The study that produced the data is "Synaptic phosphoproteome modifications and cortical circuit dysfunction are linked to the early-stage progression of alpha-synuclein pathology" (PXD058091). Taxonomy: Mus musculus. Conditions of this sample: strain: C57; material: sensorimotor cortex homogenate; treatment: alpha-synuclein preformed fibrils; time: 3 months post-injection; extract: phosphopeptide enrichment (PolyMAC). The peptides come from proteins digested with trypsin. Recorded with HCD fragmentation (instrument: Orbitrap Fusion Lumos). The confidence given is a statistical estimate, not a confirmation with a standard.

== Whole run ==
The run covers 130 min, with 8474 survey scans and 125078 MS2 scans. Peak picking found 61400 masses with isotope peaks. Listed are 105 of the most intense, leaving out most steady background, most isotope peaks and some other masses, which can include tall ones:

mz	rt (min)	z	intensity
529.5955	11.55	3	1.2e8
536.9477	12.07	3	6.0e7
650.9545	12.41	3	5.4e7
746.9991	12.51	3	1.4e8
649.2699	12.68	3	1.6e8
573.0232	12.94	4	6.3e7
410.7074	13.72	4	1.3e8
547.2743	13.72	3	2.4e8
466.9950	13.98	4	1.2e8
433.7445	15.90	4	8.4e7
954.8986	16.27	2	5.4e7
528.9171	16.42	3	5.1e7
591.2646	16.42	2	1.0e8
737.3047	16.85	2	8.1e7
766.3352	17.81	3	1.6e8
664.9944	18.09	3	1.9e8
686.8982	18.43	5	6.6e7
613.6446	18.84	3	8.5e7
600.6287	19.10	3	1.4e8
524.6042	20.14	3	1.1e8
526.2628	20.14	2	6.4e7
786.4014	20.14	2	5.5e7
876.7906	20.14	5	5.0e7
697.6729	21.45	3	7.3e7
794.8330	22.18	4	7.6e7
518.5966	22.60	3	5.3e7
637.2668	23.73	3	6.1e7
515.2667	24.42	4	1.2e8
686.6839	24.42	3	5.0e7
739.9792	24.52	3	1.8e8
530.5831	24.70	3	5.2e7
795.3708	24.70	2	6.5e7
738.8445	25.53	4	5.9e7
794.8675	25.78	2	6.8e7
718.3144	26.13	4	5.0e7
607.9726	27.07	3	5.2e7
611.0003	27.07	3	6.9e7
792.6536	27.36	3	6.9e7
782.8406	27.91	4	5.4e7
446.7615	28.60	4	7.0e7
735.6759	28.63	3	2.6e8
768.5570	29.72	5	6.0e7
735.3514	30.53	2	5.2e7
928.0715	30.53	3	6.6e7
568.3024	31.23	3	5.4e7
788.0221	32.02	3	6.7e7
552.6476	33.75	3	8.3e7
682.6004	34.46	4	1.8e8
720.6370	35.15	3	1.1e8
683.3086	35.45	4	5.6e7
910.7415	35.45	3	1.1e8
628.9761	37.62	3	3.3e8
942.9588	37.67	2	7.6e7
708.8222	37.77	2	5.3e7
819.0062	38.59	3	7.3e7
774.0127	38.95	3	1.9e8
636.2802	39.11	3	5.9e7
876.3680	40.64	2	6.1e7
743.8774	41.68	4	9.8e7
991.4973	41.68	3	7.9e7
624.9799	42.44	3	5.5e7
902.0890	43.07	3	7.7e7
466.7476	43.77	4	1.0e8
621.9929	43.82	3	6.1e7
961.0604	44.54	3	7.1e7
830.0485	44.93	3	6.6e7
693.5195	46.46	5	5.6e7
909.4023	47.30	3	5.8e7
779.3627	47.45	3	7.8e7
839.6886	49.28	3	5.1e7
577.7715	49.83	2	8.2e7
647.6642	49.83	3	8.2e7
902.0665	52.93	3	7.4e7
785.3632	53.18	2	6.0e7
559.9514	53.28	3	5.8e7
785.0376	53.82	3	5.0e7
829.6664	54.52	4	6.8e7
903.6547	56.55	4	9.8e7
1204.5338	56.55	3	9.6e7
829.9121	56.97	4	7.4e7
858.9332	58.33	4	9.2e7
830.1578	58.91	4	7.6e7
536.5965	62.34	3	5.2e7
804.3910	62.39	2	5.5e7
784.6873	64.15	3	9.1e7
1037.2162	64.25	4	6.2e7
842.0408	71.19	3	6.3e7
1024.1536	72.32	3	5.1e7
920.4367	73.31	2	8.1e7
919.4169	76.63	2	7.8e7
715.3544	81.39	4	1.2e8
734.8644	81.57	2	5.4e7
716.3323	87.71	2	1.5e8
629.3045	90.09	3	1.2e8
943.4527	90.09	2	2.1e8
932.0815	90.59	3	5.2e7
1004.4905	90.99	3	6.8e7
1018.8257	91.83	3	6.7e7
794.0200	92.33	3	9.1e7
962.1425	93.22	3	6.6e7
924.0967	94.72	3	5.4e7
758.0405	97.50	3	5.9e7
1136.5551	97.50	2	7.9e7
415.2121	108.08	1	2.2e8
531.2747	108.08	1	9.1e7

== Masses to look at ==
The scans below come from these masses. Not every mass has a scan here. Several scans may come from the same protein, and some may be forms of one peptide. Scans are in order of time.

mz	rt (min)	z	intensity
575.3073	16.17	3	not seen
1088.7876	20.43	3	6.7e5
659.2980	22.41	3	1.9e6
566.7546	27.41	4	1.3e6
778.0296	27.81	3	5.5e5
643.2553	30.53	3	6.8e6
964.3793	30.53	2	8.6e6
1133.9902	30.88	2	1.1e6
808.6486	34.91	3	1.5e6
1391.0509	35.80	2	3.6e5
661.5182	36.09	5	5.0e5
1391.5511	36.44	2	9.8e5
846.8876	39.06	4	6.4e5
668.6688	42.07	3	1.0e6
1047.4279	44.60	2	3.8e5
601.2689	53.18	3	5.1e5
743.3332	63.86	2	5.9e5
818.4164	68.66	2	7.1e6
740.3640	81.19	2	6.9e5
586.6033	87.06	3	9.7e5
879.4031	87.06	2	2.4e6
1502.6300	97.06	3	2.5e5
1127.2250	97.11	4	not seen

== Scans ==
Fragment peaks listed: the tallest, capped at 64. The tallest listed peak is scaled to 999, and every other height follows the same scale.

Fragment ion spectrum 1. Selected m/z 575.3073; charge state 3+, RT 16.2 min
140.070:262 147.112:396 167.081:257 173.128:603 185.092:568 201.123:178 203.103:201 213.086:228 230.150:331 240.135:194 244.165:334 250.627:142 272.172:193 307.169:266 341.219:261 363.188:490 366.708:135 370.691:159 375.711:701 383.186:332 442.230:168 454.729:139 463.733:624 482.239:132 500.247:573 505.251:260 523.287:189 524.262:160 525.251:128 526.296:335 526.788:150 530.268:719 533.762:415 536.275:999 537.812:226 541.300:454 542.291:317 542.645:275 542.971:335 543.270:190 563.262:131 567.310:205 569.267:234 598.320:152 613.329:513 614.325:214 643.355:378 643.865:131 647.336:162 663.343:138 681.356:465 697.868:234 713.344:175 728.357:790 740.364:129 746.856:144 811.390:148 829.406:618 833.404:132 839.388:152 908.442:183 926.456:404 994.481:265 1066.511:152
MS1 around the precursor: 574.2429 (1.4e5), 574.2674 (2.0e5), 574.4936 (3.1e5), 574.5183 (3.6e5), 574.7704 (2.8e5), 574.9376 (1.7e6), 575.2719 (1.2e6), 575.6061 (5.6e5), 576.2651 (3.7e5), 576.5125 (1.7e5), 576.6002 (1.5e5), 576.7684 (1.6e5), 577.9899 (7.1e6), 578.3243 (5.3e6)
Sequence: TDPRSGIIIGAEGDPPK isolated at M+1
Certainty: doubtful, 35%
Other possibilities: AGPGRAGSVRTAPAEGAAK, doubtful, 10%
From: Sodium/calcium exchanger 2 (Slc8a2, Q8K596), if the peptide is right
Peak assignments (top candidate): 147.112 y1 | 244.165 y2 | 341.219 y3 | 442.230 y9++ | 541.300 b11++ | 713.344 y7 | 740.364 b15++

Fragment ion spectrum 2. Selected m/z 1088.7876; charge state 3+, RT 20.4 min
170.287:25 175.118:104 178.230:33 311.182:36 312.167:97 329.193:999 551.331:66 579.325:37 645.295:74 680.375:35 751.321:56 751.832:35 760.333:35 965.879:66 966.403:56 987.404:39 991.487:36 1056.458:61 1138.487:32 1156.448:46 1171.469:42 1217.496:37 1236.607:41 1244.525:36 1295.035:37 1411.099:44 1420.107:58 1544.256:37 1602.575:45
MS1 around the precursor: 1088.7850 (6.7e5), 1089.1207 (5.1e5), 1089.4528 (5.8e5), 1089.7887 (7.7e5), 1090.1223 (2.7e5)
Sequence: LSLQHTQQNADGQEDGESERNS(+79.97)DGSGDPGR
Certainty: tentative, 45%
Other possibilities: LSLQHTQQNADGQEDGES(+79.97)ERNSDGSGDPGR, tentative, 45%
From: Carboxyl-terminal PDZ ligand of neuronal nitric oxide synthase protein (Nos1ap, Q9D3A8)
Peak assignments (top candidate): 175.118 y1 | 311.182 y3-H2O | 312.167 y3-NH3 | 329.193 y3 | 551.331 a5 | 579.325 b5 | 645.295 y7 | 680.375 b6 | 751.321 y15-H3PO4++ | 760.333 y8 | 965.879 y19-H3PO4++ | 1236.607 b11 | 1244.525 b22-NH3++

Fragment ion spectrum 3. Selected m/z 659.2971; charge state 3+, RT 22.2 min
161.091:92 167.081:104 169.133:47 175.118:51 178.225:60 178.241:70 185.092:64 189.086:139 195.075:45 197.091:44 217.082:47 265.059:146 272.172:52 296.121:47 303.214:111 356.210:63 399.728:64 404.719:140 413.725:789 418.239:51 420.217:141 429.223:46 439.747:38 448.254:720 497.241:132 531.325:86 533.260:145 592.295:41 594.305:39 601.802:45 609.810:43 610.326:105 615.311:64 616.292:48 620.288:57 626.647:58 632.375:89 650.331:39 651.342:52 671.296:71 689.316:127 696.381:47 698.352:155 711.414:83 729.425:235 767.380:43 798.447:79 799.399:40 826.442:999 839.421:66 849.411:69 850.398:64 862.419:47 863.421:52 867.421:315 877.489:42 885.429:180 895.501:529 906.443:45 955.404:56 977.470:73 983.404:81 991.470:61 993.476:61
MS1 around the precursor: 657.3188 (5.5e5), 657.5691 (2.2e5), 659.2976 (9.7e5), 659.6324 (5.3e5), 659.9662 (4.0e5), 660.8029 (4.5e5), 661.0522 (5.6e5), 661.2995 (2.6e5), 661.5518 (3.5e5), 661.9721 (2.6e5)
Sequence: TSSKESS(+79.97)PVPS(+79.97)PTLDRK
Certainty: fairly confident, 95%
From: Spectrin beta chain, non-erythrocytic 1 (Sptbn1, Q62261)
Peak assignments: 161.091 a2 | 189.086 b2 | 217.082 internal-ES | 265.059 internal-S(+79.97)P | 303.214 y2 | 356.210 y6-H2O++ | 399.728 y7-H3PO4++ | 418.239 y3 | 448.254 y8-H3PO4++ | 497.241 y8++ | 531.325 y4 | 533.260 b5 | 592.295 a6 | 620.288 b6 | 632.375 y5 | 689.316 b7-H3PO4 | 711.414 y6-H2O | 729.425 y6 | 798.447 y7-H3PO4 | 885.429 b9-H3PO4 | 895.501 y8-H3PO4 | 983.404 b9 | 993.476 y8

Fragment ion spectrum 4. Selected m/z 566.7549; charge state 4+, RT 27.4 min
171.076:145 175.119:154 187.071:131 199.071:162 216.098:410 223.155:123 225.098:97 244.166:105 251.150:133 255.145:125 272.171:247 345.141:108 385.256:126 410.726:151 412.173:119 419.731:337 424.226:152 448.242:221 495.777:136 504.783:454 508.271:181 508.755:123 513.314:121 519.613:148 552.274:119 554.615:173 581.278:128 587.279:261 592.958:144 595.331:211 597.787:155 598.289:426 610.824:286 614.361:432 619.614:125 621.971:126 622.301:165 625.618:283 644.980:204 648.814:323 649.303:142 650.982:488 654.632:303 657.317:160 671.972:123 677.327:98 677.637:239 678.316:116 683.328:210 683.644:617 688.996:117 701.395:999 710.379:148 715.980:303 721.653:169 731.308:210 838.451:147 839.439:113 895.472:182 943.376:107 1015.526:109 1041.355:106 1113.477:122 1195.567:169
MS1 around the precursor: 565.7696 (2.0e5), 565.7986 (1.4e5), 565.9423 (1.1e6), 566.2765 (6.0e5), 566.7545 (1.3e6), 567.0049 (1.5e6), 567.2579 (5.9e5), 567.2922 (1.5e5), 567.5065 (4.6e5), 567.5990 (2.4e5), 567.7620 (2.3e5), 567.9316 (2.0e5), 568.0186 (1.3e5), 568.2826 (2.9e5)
Sequence: TNSSDSERS(+79.97)PDLGHSTQIPR
Certainty: tentative, 45%
Other possibilities: TNSS(+79.97)DSERSPDLGHSTQIPR, doubtful, 20%; TNSSDS(+79.97)ERSPDLGHSTQIPR, doubtful, 15%; TNS(+79.97)SDSERSPDLGHSTQIPR, doubtful, 15%
From: Phosphofurin acidic cluster sorting protein 1 (Pacs1, Q8K212)
Peak assignments (top candidate): 175.119 y1 | 199.071 b2-NH3 | 216.098 b2 | 225.098 internal-HS | 255.145 y2-NH3 | 272.171 y2 | 385.256 y3 | 410.726 y7-H2O++ | 419.731 y7++ | 448.242 y8++ | 495.777 y9-H2O++ | 504.783 y9++ | 513.314 y4 | 587.279 y15+++ | 610.824 y11++ | 614.361 y5 | 625.618 y16+++ | 654.632 y17+++ | 683.644 y18+++ | 701.395 y6 | 721.653 y19+++ | 838.451 y7 | 895.472 y8

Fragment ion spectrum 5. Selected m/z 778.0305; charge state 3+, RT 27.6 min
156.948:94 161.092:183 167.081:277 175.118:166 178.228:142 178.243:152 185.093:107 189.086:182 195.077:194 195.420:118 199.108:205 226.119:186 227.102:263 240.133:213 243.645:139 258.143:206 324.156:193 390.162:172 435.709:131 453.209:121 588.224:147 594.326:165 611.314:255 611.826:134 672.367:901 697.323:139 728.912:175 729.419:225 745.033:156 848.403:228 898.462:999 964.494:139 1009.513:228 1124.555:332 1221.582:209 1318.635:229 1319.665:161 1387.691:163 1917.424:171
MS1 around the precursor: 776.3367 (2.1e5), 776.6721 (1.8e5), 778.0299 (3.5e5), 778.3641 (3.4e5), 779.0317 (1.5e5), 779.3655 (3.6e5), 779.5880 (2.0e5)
Sequence: TSNSVEKTPS(+79.97)PPEPEPAGTAQK
Certainty: leaning, 70%
Other possibilities: TSNSVEKT(+79.97)PSPPEPEPAGTAQK, doubtful, 15%
From: Breast carcinoma-amplified sequence 1 homolog (Bcas1, Q80YN3)
Peak assignments (top candidate): 161.092 a2 | 189.086 b2 | 199.108 internal-TP | 226.119 internal-PAG | 227.102 internal-PE | 258.143 y2-NH3 | 324.156 internal-PPE | 390.162 b4 | 611.314 y12++ | 672.367 y7 | 898.462 y9 | 1124.555 y11 | 1387.691 y14-H3PO4

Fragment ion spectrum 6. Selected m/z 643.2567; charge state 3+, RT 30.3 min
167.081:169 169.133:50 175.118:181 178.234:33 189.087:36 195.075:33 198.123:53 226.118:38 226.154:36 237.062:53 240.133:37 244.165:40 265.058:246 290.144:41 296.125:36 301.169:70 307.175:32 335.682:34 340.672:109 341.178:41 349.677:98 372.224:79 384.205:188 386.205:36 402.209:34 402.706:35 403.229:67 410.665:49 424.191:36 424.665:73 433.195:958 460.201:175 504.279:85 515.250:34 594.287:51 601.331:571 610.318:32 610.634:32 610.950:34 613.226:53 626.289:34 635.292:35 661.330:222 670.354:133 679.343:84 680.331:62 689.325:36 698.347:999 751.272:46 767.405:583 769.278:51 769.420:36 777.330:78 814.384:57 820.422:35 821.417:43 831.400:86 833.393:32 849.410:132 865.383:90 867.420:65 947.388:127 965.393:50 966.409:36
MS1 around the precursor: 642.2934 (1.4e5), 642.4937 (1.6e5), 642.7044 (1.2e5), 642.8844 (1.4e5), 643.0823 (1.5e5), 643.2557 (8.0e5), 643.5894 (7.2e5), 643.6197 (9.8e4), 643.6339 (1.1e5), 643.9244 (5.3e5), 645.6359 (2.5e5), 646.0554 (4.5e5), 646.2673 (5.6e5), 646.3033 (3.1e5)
Sequence: TSS(+79.97)KESS(+79.97)PVPS(+79.97)PTLDR
Certainty: tentative, 55%
Other possibilities: TSS(+79.97)KES(+79.97)SPVPS(+79.97)PTLDR, doubtful, 10%; TSSKES(+79.97)S(+79.97)PVPS(+79.97)PTLDR, doubtful, 10%; TS(+79.97)SKESS(+79.97)PVPS(+79.97)PTLDR, doubtful, 10%
From: Spectrin beta chain, non-erythrocytic 1 (Sptbn1, Q62261)
Peak assignments (top candidate): 175.118 y1 | 189.087 b2 | 237.062 internal-S(+79.97)P-CO | 265.058 internal-S(+79.97)P | 290.144 y2 | 301.169 y5++ | 335.682 y6-H3PO4++ | 384.205 y7-H3PO4++ | 386.205 b4-H3PO4 | 403.229 y3 | 424.191 y7-H2O++ | 433.195 y7++ | 504.279 y4 | 515.250 b5-H3PO4 | 601.331 y5 | 613.226 b5 | 670.354 y6-H3PO4 | 767.405 y7-H3PO4 | 769.278 b7-H3PO4 | 865.383 y7 | 965.393 b9-H3PO4

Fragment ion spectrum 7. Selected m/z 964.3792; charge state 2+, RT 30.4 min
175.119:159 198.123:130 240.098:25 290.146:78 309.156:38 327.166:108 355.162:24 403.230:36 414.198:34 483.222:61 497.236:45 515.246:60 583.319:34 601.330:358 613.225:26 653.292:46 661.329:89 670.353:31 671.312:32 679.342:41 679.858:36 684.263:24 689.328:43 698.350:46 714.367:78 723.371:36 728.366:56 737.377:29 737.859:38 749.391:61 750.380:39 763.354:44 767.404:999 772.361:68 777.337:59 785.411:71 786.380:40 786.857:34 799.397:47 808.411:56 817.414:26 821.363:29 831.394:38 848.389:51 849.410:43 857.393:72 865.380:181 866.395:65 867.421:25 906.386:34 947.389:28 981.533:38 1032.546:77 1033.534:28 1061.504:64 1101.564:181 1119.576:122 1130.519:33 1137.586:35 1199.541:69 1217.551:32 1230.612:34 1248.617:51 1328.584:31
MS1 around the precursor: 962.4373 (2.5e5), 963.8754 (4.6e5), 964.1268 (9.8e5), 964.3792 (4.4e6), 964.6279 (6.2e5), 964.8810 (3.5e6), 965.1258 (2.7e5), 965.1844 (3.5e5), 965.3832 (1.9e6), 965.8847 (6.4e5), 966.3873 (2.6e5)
Sequence: TSS(+79.97)KESS(+79.97)PVPS(+79.97)PTLDR
Certainty: doubtful, 35%
Other possibilities: T(+79.97)SSKESS(+79.97)PVPS(+79.97)PTLDR, doubtful, 20%; TS(+79.97)SKESS(+79.97)PVPS(+79.97)PTLDR, doubtful, 15%; TSS(+79.97)KES(+79.97)SPVPS(+79.97)PTLDR, doubtful, 15%
From: Spectrin beta chain, non-erythrocytic 1 (Sptbn1, Q62261)
Peak assignments (top candidate): 175.119 y1 | 290.146 y2 | 403.230 y3 | 515.246 b5-H3PO4 | 583.319 y5-H2O | 601.330 y5 | 613.225 b5 | 670.353 y6-H3PO4 | 767.404 y7-H3PO4 | 865.380 y7 | 1061.504 y9 | 1130.519 y10-H3PO4 | 1217.551 y11-H3PO4

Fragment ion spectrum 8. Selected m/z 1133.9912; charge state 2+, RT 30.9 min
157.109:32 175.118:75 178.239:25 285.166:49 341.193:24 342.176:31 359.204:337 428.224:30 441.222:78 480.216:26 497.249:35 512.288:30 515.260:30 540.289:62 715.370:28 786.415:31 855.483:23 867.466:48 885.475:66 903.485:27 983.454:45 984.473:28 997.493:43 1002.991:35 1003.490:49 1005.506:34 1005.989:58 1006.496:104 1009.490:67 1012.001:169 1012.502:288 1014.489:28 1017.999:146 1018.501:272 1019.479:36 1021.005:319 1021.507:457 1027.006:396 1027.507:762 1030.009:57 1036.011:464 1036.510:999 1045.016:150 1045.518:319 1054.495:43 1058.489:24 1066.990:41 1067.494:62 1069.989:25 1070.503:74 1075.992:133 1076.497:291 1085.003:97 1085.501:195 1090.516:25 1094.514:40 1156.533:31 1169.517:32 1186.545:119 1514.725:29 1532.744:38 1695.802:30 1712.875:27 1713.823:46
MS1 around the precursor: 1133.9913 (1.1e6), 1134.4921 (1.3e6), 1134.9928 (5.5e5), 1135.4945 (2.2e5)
Sequence: RQSS(+79.97)VTSQSQDVASLSS(+79.97)PSR
Certainty: tentative, 45%
Other possibilities: RQS(+79.97)SVTSQSQDVASLSS(+79.97)PSR, doubtful, 30%
From: Calcium-transporting ATPase (Atp2b2, S4R1C4), if the peptide is right
Peak assignments (top candidate): 157.109 y1-H2O | 175.118 y1 | 285.166 b2 | 341.193 y3-H2O | 342.176 y3-NH3 | 359.204 y3 | 428.224 y4-H3PO4 | 441.222 b4-H3PO4 | 515.260 y5-H3PO4 | 540.289 b5-H3PO4 | 715.370 y7-H3PO4 | 786.415 y8-H3PO4 | 885.475 y9-H3PO4 | 983.454 y9 | 1085.003 precursor-H3PO4++ | 1085.501 precursor-H3PO4++ 13C | 1186.545 b11-H3PO4

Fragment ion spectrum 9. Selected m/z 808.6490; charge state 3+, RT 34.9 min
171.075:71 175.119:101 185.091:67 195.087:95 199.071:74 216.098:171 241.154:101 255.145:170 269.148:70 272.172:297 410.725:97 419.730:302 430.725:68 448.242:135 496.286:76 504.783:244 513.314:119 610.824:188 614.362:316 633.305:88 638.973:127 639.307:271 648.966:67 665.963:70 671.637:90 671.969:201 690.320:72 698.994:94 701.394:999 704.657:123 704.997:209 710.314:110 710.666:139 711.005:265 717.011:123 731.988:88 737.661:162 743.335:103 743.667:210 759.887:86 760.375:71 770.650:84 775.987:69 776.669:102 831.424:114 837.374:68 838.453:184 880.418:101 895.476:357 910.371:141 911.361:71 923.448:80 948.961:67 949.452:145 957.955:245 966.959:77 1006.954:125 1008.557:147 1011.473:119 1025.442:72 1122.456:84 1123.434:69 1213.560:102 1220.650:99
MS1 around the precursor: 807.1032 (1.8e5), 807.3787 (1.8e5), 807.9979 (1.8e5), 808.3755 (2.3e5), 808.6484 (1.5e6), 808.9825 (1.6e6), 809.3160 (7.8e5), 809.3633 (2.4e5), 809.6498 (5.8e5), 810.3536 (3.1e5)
Sequence: TNS(+79.97)S(+79.97)DSERS(+79.97)PDLGHSTQIPR
Certainty: leaning, 80%
Other possibilities: TNS(+79.97)S(+79.97)DS(+79.97)ERSPDLGHSTQIPR, doubtful, 10%
From: Phosphofurin acidic cluster sorting protein 1 (Pacs1, Q8K212)
Peak assignments (top candidate): 175.119 y1 | 195.087 internal-GH | 199.071 b2-NH3 | 216.098 b2 | 255.145 y2-NH3 | 272.172 y2 | 410.725 y7-H2O++ | 419.730 y7++ | 448.242 y8++ | 496.286 y4-NH3 | 504.783 y9++ | 513.314 y4 | 610.824 y11++ | 614.362 y5 | 701.394 y6 | 775.987 precursor-H3PO4+++ | 831.424 y15-H3PO4++ | 838.453 y7 | 880.418 y15++ | 895.476 y8 | 1008.557 y9

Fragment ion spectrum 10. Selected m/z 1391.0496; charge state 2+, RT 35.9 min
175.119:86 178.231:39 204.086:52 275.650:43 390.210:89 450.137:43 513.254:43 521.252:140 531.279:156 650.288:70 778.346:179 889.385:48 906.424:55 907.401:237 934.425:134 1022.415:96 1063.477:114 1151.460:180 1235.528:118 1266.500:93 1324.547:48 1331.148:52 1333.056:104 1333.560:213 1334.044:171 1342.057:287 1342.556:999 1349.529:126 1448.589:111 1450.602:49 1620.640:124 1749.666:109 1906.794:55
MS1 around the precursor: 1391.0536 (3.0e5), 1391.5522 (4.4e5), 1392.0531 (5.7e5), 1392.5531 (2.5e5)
Sequence: KLSSNC(+57.02)SGVEGDVT(+79.97)DEDEGAEMSQR isolated at M+1
Certainty: confident, 99%
From: Inactive phospholipase C-like protein 2 (Plcl2, Q8K394)
Peak assignments: 175.119 y1 | 390.210 y3 | 521.252 y4 | 650.288 y5 | 778.346 y7 | 889.385 y8-H2O | 907.401 y8 | 1022.415 y9 | 1151.460 y10 | 1266.500 y11 | 1349.529 y12-H3PO4 | 1448.589 y13-H3PO4 | 1620.640 y15-H3PO4 | 1749.666 y16-H3PO4

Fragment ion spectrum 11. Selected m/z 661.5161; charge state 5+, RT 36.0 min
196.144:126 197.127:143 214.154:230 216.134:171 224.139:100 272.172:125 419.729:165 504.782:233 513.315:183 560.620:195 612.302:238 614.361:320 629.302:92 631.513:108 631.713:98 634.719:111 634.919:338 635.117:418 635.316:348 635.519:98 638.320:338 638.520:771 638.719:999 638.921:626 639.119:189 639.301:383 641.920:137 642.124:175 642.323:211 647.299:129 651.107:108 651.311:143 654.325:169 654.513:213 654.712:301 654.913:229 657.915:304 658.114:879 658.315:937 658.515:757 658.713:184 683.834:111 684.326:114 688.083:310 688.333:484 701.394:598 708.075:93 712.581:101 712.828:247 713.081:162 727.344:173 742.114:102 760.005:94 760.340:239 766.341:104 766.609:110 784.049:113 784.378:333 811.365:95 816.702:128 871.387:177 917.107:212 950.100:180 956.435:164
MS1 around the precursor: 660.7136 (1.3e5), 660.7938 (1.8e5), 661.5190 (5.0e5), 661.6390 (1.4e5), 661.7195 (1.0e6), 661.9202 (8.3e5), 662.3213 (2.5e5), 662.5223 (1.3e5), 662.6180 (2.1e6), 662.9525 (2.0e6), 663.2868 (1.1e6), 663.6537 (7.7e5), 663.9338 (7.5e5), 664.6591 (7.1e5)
Sequence: QLS(+79.97)KPLSERTN(+0.98)SSDSERSPDLGHSTQIPR
Certainty: tentative, 45%
Other possibilities: QLS(+79.97)KPLSERTNSSDSERSPDLGHSTQIPR isolated at M+1, doubtful, 15%; QLSKPLS(+79.97)ERTNSSDSERSPDLGHSTQIPR isolated at M+1, doubtful, 5%; QLSKPLSERTNSSDSERS(+79.97)PDLGHSTQIPR isolated at M+1, doubtful, 5%
From: Phosphofurin acidic cluster sorting protein 1 (Pacs1, Q8K212), if the peptide is right
Peak assignments (top candidate): 214.154 a2 | 224.139 b2-H2O | 272.172 y2 | 419.729 y7++ | 504.782 y9++ | 513.315 y4 | 560.620 y15+++ | 614.361 y5 | 641.920 precursor-H3PO4^5 | 642.124 precursor-H3PO4^5 13C | 642.323 precursor-H3PO4^5 13C2 | 657.915 precursor-H2O^5 | 658.114 precursor-NH3^5 | 658.315 precursor-NH3^5 13C | 658.515 precursor-NH3^5 13C2 | 658.713 precursor-NH3^5 13C3 | 701.394 y6

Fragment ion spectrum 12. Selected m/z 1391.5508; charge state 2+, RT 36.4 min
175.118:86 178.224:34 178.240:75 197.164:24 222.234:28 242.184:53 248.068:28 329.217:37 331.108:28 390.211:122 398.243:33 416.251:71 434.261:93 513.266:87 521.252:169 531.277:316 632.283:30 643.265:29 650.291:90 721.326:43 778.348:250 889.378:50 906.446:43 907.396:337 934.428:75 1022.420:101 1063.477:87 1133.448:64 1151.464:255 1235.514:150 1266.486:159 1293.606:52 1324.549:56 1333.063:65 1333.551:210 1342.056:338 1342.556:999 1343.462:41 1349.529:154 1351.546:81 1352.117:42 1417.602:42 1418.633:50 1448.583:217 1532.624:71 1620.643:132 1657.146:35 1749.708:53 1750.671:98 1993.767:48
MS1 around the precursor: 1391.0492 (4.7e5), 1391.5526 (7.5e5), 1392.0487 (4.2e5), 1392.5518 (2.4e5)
Sequence: KLSSNC(+57.02)SGVEGDVT(+79.97)DEDEGAEMSQR isolated at M+2
Certainty: fairly confident, 90%
Other possibilities: KLSSN(+0.98)C(+57.02)S(+79.97)GVEGDVTDEDEGAEMSQR isolated at M+1, doubtful, 10%
From: Inactive phospholipase C-like protein 2 (Plcl2, Q8K394)
Peak assignments (top candidate): 175.118 y1 | 242.184 b2 | 248.068 internal-C(+57.02)S | 329.217 b3 | 390.211 y3 | 398.243 b4-H2O | 416.251 b4 | 513.266 b5-NH3 | 521.252 y4 | 632.283 y5-H2O | 650.291 y5 | 721.326 y6 | 778.348 y7 | 889.378 y8-H2O | 907.396 y8 | 1022.420 y9 | 1133.448 y10-H2O | 1151.464 y10 | 1266.486 y11 | 1349.529 y12-H3PO4 | 1448.583 y13-H3PO4 | 1620.643 y15-H3PO4 | 1749.708 y16-H3PO4

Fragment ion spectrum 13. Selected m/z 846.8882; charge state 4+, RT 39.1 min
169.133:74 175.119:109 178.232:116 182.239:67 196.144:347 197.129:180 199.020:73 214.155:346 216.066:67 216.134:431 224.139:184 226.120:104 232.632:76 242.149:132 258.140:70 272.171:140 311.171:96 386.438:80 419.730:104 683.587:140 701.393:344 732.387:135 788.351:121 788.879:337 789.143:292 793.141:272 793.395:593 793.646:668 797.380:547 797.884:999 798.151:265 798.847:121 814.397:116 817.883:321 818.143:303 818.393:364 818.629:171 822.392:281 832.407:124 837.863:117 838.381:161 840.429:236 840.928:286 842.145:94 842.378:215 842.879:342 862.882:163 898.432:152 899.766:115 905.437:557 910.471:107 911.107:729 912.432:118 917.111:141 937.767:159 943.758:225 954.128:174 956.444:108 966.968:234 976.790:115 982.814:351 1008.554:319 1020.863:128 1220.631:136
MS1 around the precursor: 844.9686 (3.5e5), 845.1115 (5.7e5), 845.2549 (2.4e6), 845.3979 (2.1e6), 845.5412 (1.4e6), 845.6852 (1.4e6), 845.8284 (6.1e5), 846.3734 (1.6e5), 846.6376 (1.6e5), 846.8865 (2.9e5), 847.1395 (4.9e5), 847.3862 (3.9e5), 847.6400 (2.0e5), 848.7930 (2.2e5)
Sequence: QLS(+79.97)KPLS(+79.97)ERTN(+0.98)SSDSERSPDLGHSTQIPR isolated at M+1
Certainty: doubtful, 25%
Other possibilities: QLS(+79.97)KPLSERTNS(+79.97)SDSERSPDLGHSTQIPR isolated at M+2, doubtful, 10%; QLS(+79.97)KPLS(+79.97)ERTNSSDSERSPDLGHSTQIPR isolated at M+2, doubtful, 10%; QLS(+79.97)KPLSERTNSS(+79.97)DSERSPDLGHSTQIPR isolated at M+2, doubtful, 10%
From: Phosphofurin acidic cluster sorting protein 1 (Pacs1, Q8K212), if the peptide is right
Peak assignments (top candidate): 175.119 y1 | 214.155 a2 | 224.139 b2-H2O | 242.149 b2 | 272.171 y2 | 311.171 b3-H3PO4 | 419.730 y7++ | 701.393 y6 | 732.387 y13++ | 840.429 y15++ | 840.928 y15++ 13C | 842.378 precursor-NH3++++ | 1008.554 y9 | 1220.631 y11

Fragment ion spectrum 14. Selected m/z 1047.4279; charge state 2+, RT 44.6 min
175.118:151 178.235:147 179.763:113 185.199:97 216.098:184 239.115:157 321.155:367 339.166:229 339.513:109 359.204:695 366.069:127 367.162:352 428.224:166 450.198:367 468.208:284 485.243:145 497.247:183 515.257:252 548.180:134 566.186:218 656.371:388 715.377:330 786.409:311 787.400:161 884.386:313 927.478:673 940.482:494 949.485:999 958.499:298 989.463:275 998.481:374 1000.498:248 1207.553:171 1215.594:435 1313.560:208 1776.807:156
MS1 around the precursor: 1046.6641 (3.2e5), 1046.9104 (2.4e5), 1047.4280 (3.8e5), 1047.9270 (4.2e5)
Sequence: (-17.03)-QSS(+79.97)VTSQSQDVASLSS(+79.97)PSR
Certainty: leaning, 65%
Other possibilities: (-17.03)-QS(+79.97)SVTSQSQDVASLSS(+79.97)PSR, doubtful, 30%
From: Calcium-transporting ATPase (Atp2b2, S4R1C4)
Peak assignments (top candidate): 175.118 y1 | 216.098 internal-SQ | 359.204 y3 | 366.069 b3 | 367.162 b4-H3PO4 | 428.224 y4-H3PO4 | 468.208 b5-H3PO4 | 515.257 y5-H3PO4 | 548.180 b5-H2O | 566.186 b5 | 715.377 y7-H3PO4 | 786.409 y8-H3PO4 | 884.386 y8 | 1000.498 y10-H3PO4 | 1215.594 y12-H3PO4 | 1313.560 y12

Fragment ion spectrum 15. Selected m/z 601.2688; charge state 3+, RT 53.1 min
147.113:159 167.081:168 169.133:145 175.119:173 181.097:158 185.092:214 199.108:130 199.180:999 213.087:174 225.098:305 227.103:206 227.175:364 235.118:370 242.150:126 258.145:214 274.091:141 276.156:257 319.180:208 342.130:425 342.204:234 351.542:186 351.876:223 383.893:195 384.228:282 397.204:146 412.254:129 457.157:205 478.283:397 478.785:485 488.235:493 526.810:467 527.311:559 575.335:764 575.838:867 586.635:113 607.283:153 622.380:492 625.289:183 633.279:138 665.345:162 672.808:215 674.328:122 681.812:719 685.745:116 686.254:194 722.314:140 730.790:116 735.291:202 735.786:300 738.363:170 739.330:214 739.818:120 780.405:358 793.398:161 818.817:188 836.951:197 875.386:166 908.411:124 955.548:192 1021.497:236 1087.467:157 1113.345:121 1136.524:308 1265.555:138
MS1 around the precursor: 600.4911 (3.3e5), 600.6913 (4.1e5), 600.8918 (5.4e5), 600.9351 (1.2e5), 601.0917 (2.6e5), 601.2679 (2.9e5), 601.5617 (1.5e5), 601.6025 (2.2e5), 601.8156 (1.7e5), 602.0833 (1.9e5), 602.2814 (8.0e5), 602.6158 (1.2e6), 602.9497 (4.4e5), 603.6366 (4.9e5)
Sequence: LLDPEDIS(+79.97)VDHPDEK
Certainty: confident, 99%
From: Spectrin beta chain, non-erythrocytic 1 (Sptbn1, Q62261)
Peak assignments: 147.113 y1 | 199.180 a2 | 227.175 b2 | 258.145 y2-H2O | 276.156 y2 | 342.130 internal-DPE | 342.204 b3 | 457.157 internal-DPED | 488.235 y4 | 607.283 y5-H2O | 625.289 y5 | 633.279 y11-H3PO4++ | 681.812 y12-H3PO4++ | 722.314 y6-H2O | 730.790 y12++ | 739.330 y13-H3PO4++ | 908.411 y8-H3PO4 | 1021.497 y9-H3PO4 | 1136.524 y10-H3PO4 | 1265.555 y11-H3PO4

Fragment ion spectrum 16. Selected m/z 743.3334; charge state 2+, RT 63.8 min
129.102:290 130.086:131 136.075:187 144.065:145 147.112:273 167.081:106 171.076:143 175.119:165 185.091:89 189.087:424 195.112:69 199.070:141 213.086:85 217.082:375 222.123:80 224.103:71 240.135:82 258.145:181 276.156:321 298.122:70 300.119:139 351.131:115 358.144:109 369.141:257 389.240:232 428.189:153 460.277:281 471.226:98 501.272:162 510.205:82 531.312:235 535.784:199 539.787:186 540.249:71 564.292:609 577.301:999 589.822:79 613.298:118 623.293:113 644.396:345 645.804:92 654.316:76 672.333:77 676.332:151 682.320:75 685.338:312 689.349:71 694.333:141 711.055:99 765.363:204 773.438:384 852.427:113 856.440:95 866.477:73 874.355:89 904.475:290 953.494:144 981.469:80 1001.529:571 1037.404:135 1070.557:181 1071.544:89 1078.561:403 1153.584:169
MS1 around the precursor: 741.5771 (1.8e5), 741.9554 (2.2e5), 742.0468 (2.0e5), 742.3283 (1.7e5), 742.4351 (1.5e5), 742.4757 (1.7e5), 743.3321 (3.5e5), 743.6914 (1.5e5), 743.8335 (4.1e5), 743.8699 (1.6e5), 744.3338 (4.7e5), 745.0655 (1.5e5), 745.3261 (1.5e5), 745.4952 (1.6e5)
Sequence: DTTS(+79.97)PMELAALEK
Certainty: confident, 98%
From: Phosphofurin acidic cluster sorting protein 1 (Pacs1, Q8K212)
Peak assignments: 129.102 y1-H2O | 130.086 y1-NH3 | 147.112 y1 | 189.087 a2 | 199.070 b2-H2O | 217.082 b2 | 258.145 y2-H2O | 276.156 y2 | 300.119 b3-H2O | 358.144 internal-PME | 389.240 y3 | 460.277 y4 | 471.226 internal-PMEL | 501.272 y9++ | 531.312 y5 | 535.784 y10-H3PO4++ | 613.298 internal-PMELAA | 644.396 y6 | 694.333 precursor-H3PO4++ | 773.438 y7 | 904.475 y8 | 1001.529 y9 | 1070.557 y10-H3PO4

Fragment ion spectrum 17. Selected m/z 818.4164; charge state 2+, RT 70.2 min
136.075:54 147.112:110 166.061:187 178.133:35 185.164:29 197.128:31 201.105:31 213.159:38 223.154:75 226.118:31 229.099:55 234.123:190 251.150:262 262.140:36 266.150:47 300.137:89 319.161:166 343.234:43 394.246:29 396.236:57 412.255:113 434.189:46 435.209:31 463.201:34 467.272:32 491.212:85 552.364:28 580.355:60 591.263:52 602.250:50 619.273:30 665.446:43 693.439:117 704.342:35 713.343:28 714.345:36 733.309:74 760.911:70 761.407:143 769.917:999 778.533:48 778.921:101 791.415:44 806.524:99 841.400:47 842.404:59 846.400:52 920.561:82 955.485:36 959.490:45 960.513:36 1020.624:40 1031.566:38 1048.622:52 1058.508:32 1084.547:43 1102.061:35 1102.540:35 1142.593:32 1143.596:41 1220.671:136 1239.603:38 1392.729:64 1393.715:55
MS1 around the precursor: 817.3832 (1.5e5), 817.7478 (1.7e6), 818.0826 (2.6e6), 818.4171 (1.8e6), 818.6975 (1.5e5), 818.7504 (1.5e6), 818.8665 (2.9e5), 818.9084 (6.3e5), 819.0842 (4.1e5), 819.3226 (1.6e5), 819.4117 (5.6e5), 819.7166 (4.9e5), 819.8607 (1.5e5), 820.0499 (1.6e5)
Sequence: RGIS(+79.97)ALLLNQGNGDK
Certainty: confident, 99%
From: Sodium/calcium exchanger 2 (Slc8a2, Q8K596)
Peak assignments: 147.112 y1 | 262.140 y2 | 319.161 y3 | 396.236 b4-H3PO4 | 467.272 b5-H3PO4 | 580.355 b6-H3PO4 | 693.439 b7-H3PO4 | 791.415 b7 | 806.524 b8-H3PO4 | 920.561 b9-H3PO4 | 1048.622 b10-H3PO4

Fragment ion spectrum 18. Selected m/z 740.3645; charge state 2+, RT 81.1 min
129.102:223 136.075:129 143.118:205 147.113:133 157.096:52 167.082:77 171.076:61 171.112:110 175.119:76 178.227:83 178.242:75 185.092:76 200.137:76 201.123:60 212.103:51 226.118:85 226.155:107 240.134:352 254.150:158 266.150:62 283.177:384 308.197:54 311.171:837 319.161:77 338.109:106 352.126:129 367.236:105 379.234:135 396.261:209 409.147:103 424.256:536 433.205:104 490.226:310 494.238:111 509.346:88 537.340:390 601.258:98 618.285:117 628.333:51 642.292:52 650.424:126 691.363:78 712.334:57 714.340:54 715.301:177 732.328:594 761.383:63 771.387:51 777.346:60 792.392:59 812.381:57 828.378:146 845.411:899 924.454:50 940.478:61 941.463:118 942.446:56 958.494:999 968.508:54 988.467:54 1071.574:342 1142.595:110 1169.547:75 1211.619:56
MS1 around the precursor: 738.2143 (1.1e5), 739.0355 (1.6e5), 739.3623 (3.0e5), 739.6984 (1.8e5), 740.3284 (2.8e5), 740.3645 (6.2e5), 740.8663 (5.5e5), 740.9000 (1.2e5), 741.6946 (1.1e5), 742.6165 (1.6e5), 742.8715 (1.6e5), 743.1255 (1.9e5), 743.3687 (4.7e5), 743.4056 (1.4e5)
Sequence: GIS(+79.97)ALLLNQGNGDK
Certainty: confident, 99%
From: Sodium/calcium exchanger 2 (Slc8a2, Q8K596)
Peak assignments: 129.102 y1-H2O | 143.118 a2 | 147.113 y1 | 171.112 b2 | 240.134 b3-H3PO4 | 311.171 b4-H3PO4 | 319.161 y3 | 338.109 b3 | 352.126 internal-IS(+79.97)A | 409.147 b4 | 424.256 b5-H3PO4 | 433.205 y4 | 490.226 y5 | 537.340 b6-H3PO4 | 601.258 y6-NH3 | 618.285 y6 | 650.424 b7-H3PO4 | 715.301 y7-NH3 | 732.328 y7 | 828.378 y8-NH3 | 845.411 y8 | 940.478 y9-H2O | 941.463 y9-NH3 | 958.494 y9 | 1071.574 y10 | 1211.619 y12-H3PO4

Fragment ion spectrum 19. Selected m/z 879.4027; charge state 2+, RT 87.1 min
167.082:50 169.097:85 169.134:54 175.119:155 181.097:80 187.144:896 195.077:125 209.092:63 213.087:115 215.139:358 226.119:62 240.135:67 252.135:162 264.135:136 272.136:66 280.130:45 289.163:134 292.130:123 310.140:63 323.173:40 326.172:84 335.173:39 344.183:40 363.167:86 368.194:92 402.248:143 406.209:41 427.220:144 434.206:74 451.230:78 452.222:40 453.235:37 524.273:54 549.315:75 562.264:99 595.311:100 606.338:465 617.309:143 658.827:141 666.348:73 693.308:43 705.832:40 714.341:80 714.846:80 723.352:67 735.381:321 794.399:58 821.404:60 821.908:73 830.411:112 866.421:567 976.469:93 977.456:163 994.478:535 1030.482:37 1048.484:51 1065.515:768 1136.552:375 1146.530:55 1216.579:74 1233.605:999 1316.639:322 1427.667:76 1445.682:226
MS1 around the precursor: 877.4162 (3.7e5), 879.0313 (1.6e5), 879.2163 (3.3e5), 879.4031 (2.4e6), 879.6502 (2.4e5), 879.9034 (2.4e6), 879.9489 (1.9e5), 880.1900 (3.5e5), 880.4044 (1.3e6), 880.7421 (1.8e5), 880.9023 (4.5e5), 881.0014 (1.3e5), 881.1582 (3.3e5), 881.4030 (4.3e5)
Sequence: TLET(+79.97)PAAQMEGFLNR
Certainty: confident, 99%
From: Spectrin beta chain, non-erythrocytic 1 (Sptbn1, Q62261)
Peak assignments: 169.097 internal-PA | 175.119 y1 | 187.144 a2 | 215.139 b2 | 240.135 internal-PAA | 272.136 y2-NH3 | 289.163 y2 | 326.172 b3-H2O | 344.183 b3 | 368.194 internal-PAAQ | 402.248 y3 | 427.220 b4-H3PO4 | 524.273 b5-H3PO4 | 549.315 y4 | 595.311 b6-H3PO4 | 606.338 y5 | 617.309 y11++ | 658.827 y12-H3PO4++ | 666.348 b7-H3PO4 | 723.352 y13-H3PO4++ | 735.381 y6 | 794.399 b8-H3PO4 | 830.411 precursor-H3PO4++ | 866.421 y7 | 976.469 y8-H2O | 977.456 y8-NH3 | 994.478 y8 | 1048.484 y9-NH3 | 1065.515 y9 | 1136.552 y10 | 1216.579 y11-NH3 | 1233.605 y11 | 1316.639 y12-H3PO4 | 1445.682 y13-H3PO4

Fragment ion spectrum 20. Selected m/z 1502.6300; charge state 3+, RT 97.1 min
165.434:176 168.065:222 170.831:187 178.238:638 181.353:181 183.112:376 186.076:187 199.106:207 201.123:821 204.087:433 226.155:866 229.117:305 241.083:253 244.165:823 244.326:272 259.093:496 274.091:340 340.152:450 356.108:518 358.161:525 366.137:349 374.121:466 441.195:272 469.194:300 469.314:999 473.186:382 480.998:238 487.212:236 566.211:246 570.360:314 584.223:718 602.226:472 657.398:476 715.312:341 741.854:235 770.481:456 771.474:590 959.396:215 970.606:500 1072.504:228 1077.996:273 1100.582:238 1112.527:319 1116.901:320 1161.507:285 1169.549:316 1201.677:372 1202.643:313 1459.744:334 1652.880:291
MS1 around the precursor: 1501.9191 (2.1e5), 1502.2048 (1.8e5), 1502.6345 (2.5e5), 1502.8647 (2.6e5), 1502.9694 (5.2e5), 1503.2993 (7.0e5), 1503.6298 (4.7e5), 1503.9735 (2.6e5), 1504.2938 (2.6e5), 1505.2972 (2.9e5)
Sequence: EVEEDLDELYDS(+79.97)LEMYNPS(+79.97)DSGPEMEETESILSTPKPK
Certainty: doubtful, 15%
Other possibilities: EVEEDLDELYDSLEMY(+79.97)NPS(+79.97)DSGPEMEETESILSTPKPK, doubtful, 10%; EVEEDLDELYDS(+79.97)LEMYNPSDS(+79.97)GPEMEETESILSTPKPK, doubtful, 10%; EVEEDLDELY(+79.97)DSLEMYNPS(+79.97)DSGPEMEETESILSTPKPK, doubtful, 5%
From: Phosphofurin acidic cluster sorting protein 1 (Pacs1, Q8K212), if the peptide is right
Peak assignments (top candidate): 199.106 internal-TP | 201.123 a2 | 226.155 y2-H2O | 229.117 b2 | 241.083 internal-EE-H2O | 244.165 y2 | 259.093 internal-EE | 340.152 b3-H2O | 356.108 internal-EED-H2O | 358.161 b3 | 374.121 internal-EED | 469.194 b4-H2O | 469.314 y4 | 473.186 internal-VEED | 487.212 b4 | 570.360 y5 | 584.223 b5-H2O | 602.226 b5 | 657.398 y6 | 715.312 b6 | 770.481 y7 | 959.396 b8 | 970.606 y9 | 1072.504 y20-H3PO4++ | 1161.507 y21-NH3++

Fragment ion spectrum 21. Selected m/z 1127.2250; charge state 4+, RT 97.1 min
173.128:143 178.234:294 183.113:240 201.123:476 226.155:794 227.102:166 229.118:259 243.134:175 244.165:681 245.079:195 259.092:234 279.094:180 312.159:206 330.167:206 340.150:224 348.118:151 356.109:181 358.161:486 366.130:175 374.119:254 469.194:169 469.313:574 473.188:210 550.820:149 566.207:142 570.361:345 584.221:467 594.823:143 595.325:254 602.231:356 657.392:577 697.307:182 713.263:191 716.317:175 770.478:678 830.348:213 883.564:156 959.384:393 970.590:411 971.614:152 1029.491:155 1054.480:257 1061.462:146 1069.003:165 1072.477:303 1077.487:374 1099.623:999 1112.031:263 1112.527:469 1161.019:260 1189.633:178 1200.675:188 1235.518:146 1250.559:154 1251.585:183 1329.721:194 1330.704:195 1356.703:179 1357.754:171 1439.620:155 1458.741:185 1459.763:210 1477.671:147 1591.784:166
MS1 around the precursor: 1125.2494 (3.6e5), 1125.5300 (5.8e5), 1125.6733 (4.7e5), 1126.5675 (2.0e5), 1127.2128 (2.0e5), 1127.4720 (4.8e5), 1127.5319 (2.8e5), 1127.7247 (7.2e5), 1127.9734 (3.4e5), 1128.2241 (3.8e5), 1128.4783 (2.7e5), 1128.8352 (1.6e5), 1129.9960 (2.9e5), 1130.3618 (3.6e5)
Sequence: EVEEDLDELYDSLEMYNPS(+79.97)DS(+79.97)GPEMEETESILSTPKPK
Certainty: leaning, 65%
Other possibilities: EVEEDLDELYDS(+79.97)LEMYNPSDS(+79.97)GPEMEETESILSTPKPK, doubtful, 10%; EVEEDLDELYDS(+79.97)LEMYNPS(+79.97)DSGPEMEETESILSTPKPK, doubtful, 10%
From: Phosphofurin acidic cluster sorting protein 1 (Pacs1, Q8K212), if the peptide is right
Peak assignments (top candidate): 201.123 a2 | 226.155 y2-H2O | 227.102 internal-PE | 229.118 b2 | 243.134 internal-EL | 244.165 y2 | 245.079 internal-ED | 259.092 internal-EE | 330.167 a3 | 340.150 b3-H2O | 348.118 internal-YDS-H2O | 356.109 internal-EED-H2O | 358.161 b3 | 366.130 internal-YDS | 374.119 internal-EED | 469.194 b4-H2O | 469.313 y4 | 473.188 internal-VEED | 570.361 y5 | 584.221 b5-H2O | 602.231 b5 | 657.392 y6 | 697.307 b6-H2O | 770.478 y7 | 830.348 b7 | 883.564 y8 | 959.384 b8 | 970.590 y9 | 1072.477 b9 | 1099.623 y10 | 1161.019 y21-H3PO4++ | 1200.675 y11 | 1235.518 b10 | 1329.721 y12

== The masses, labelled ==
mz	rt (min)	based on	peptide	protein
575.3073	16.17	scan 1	TDPRSGIIIGAEGDPPK isolated at M+1 (only a guess)	Slc8a2, if the peptide is right
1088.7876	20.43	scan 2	LSLQHTQQNADGQEDGESERNS(+79.97)DGSGDPGR (site uncertain)	Nos1ap
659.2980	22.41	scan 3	TSSKESS(+79.97)PVPS(+79.97)PTLDRK	Sptbn1
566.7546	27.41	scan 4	TNSSDSERS(+79.97)PDLGHSTQIPR (site uncertain)	Pacs1
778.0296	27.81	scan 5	TSNSVEKTPS(+79.97)PPEPEPAGTAQK (site uncertain)	Bcas1
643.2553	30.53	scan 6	TSS(+79.97)KESS(+79.97)PVPS(+79.97)PTLDR (site uncertain)	Sptbn1
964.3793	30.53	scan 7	TSS(+79.97)KESS(+79.97)PVPS(+79.97)PTLDR (site uncertain)	Sptbn1
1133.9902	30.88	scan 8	RQSS(+79.97)VTSQSQDVASLSS(+79.97)PSR (only a guess)	Atp2b2, if the peptide is right
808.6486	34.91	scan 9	TNS(+79.97)S(+79.97)DSERS(+79.97)PDLGHSTQIPR (site uncertain)	Pacs1
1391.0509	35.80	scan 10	KLSSNC(+57.02)SGVEGDVT(+79.97)DEDEGAEMSQR isolated at M+1	Plcl2
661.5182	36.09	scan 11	QLS(+79.97)KPLSERTN(+0.98)SSDSERSPDLGHSTQIPR (only a guess)	Pacs1, if the peptide is right
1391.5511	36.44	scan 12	KLSSNC(+57.02)SGVEGDVT(+79.97)DEDEGAEMSQR isolated at M+2 (modification uncertain)	Plcl2
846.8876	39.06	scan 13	QLS(+79.97)KPLS(+79.97)ERTN(+0.98)SSDSERSPDLGHSTQIPR isolated at M+1 (only a guess)	Pacs1, if the peptide is right
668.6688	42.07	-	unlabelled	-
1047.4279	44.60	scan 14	(-17.03)-QSS(+79.97)VTSQSQDVASLSS(+79.97)PSR (site uncertain)	Atp2b2
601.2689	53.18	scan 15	LLDPEDIS(+79.97)VDHPDEK	Sptbn1
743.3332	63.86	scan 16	DTTS(+79.97)PMELAALEK	Pacs1
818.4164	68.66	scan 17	RGIS(+79.97)ALLLNQGNGDK	Slc8a2
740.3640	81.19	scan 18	GIS(+79.97)ALLLNQGNGDK	Slc8a2
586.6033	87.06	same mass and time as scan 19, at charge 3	TLET(+79.97)PAAQMEGFLNR	Sptbn1
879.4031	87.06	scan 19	TLET(+79.97)PAAQMEGFLNR	Sptbn1
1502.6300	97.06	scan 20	EVEEDLDELYDS(+79.97)LEMYNPS(+79.97)DSGPEMEETESILSTPKPK (only a guess)	Pacs1, if the peptide is right
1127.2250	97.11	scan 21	EVEEDLDELYDSLEMYNPS(+79.97)DS(+79.97)GPEMEETESILSTPKPK (uncertain)	Pacs1, if the peptide is right

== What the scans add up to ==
- Scans 3, 6, 7, 15 and 19: 4 peptides of Spectrin beta chain, non-erythrocytic 1 (Sptbn1, Q62261). These scans cover residues 250-264, 2158-2174 and 2191-2205 of its 2363 residues.
- Scans 4, 9 and 16: 2 peptides of Phosphofurin acidic cluster sorting protein 1 (Pacs1, Q8K212). These scans cover residues 425-437 and 524-543 of its 961 residues. Scans 11, 13, 20 and 21 may belong here too.
- Scans 17 and 18: 2 peptides of Sodium/calcium exchanger 2 (Slc8a2, Q8K596). These scans cover residues 619-633 of its 921 residues. Scan 1 may belong here too.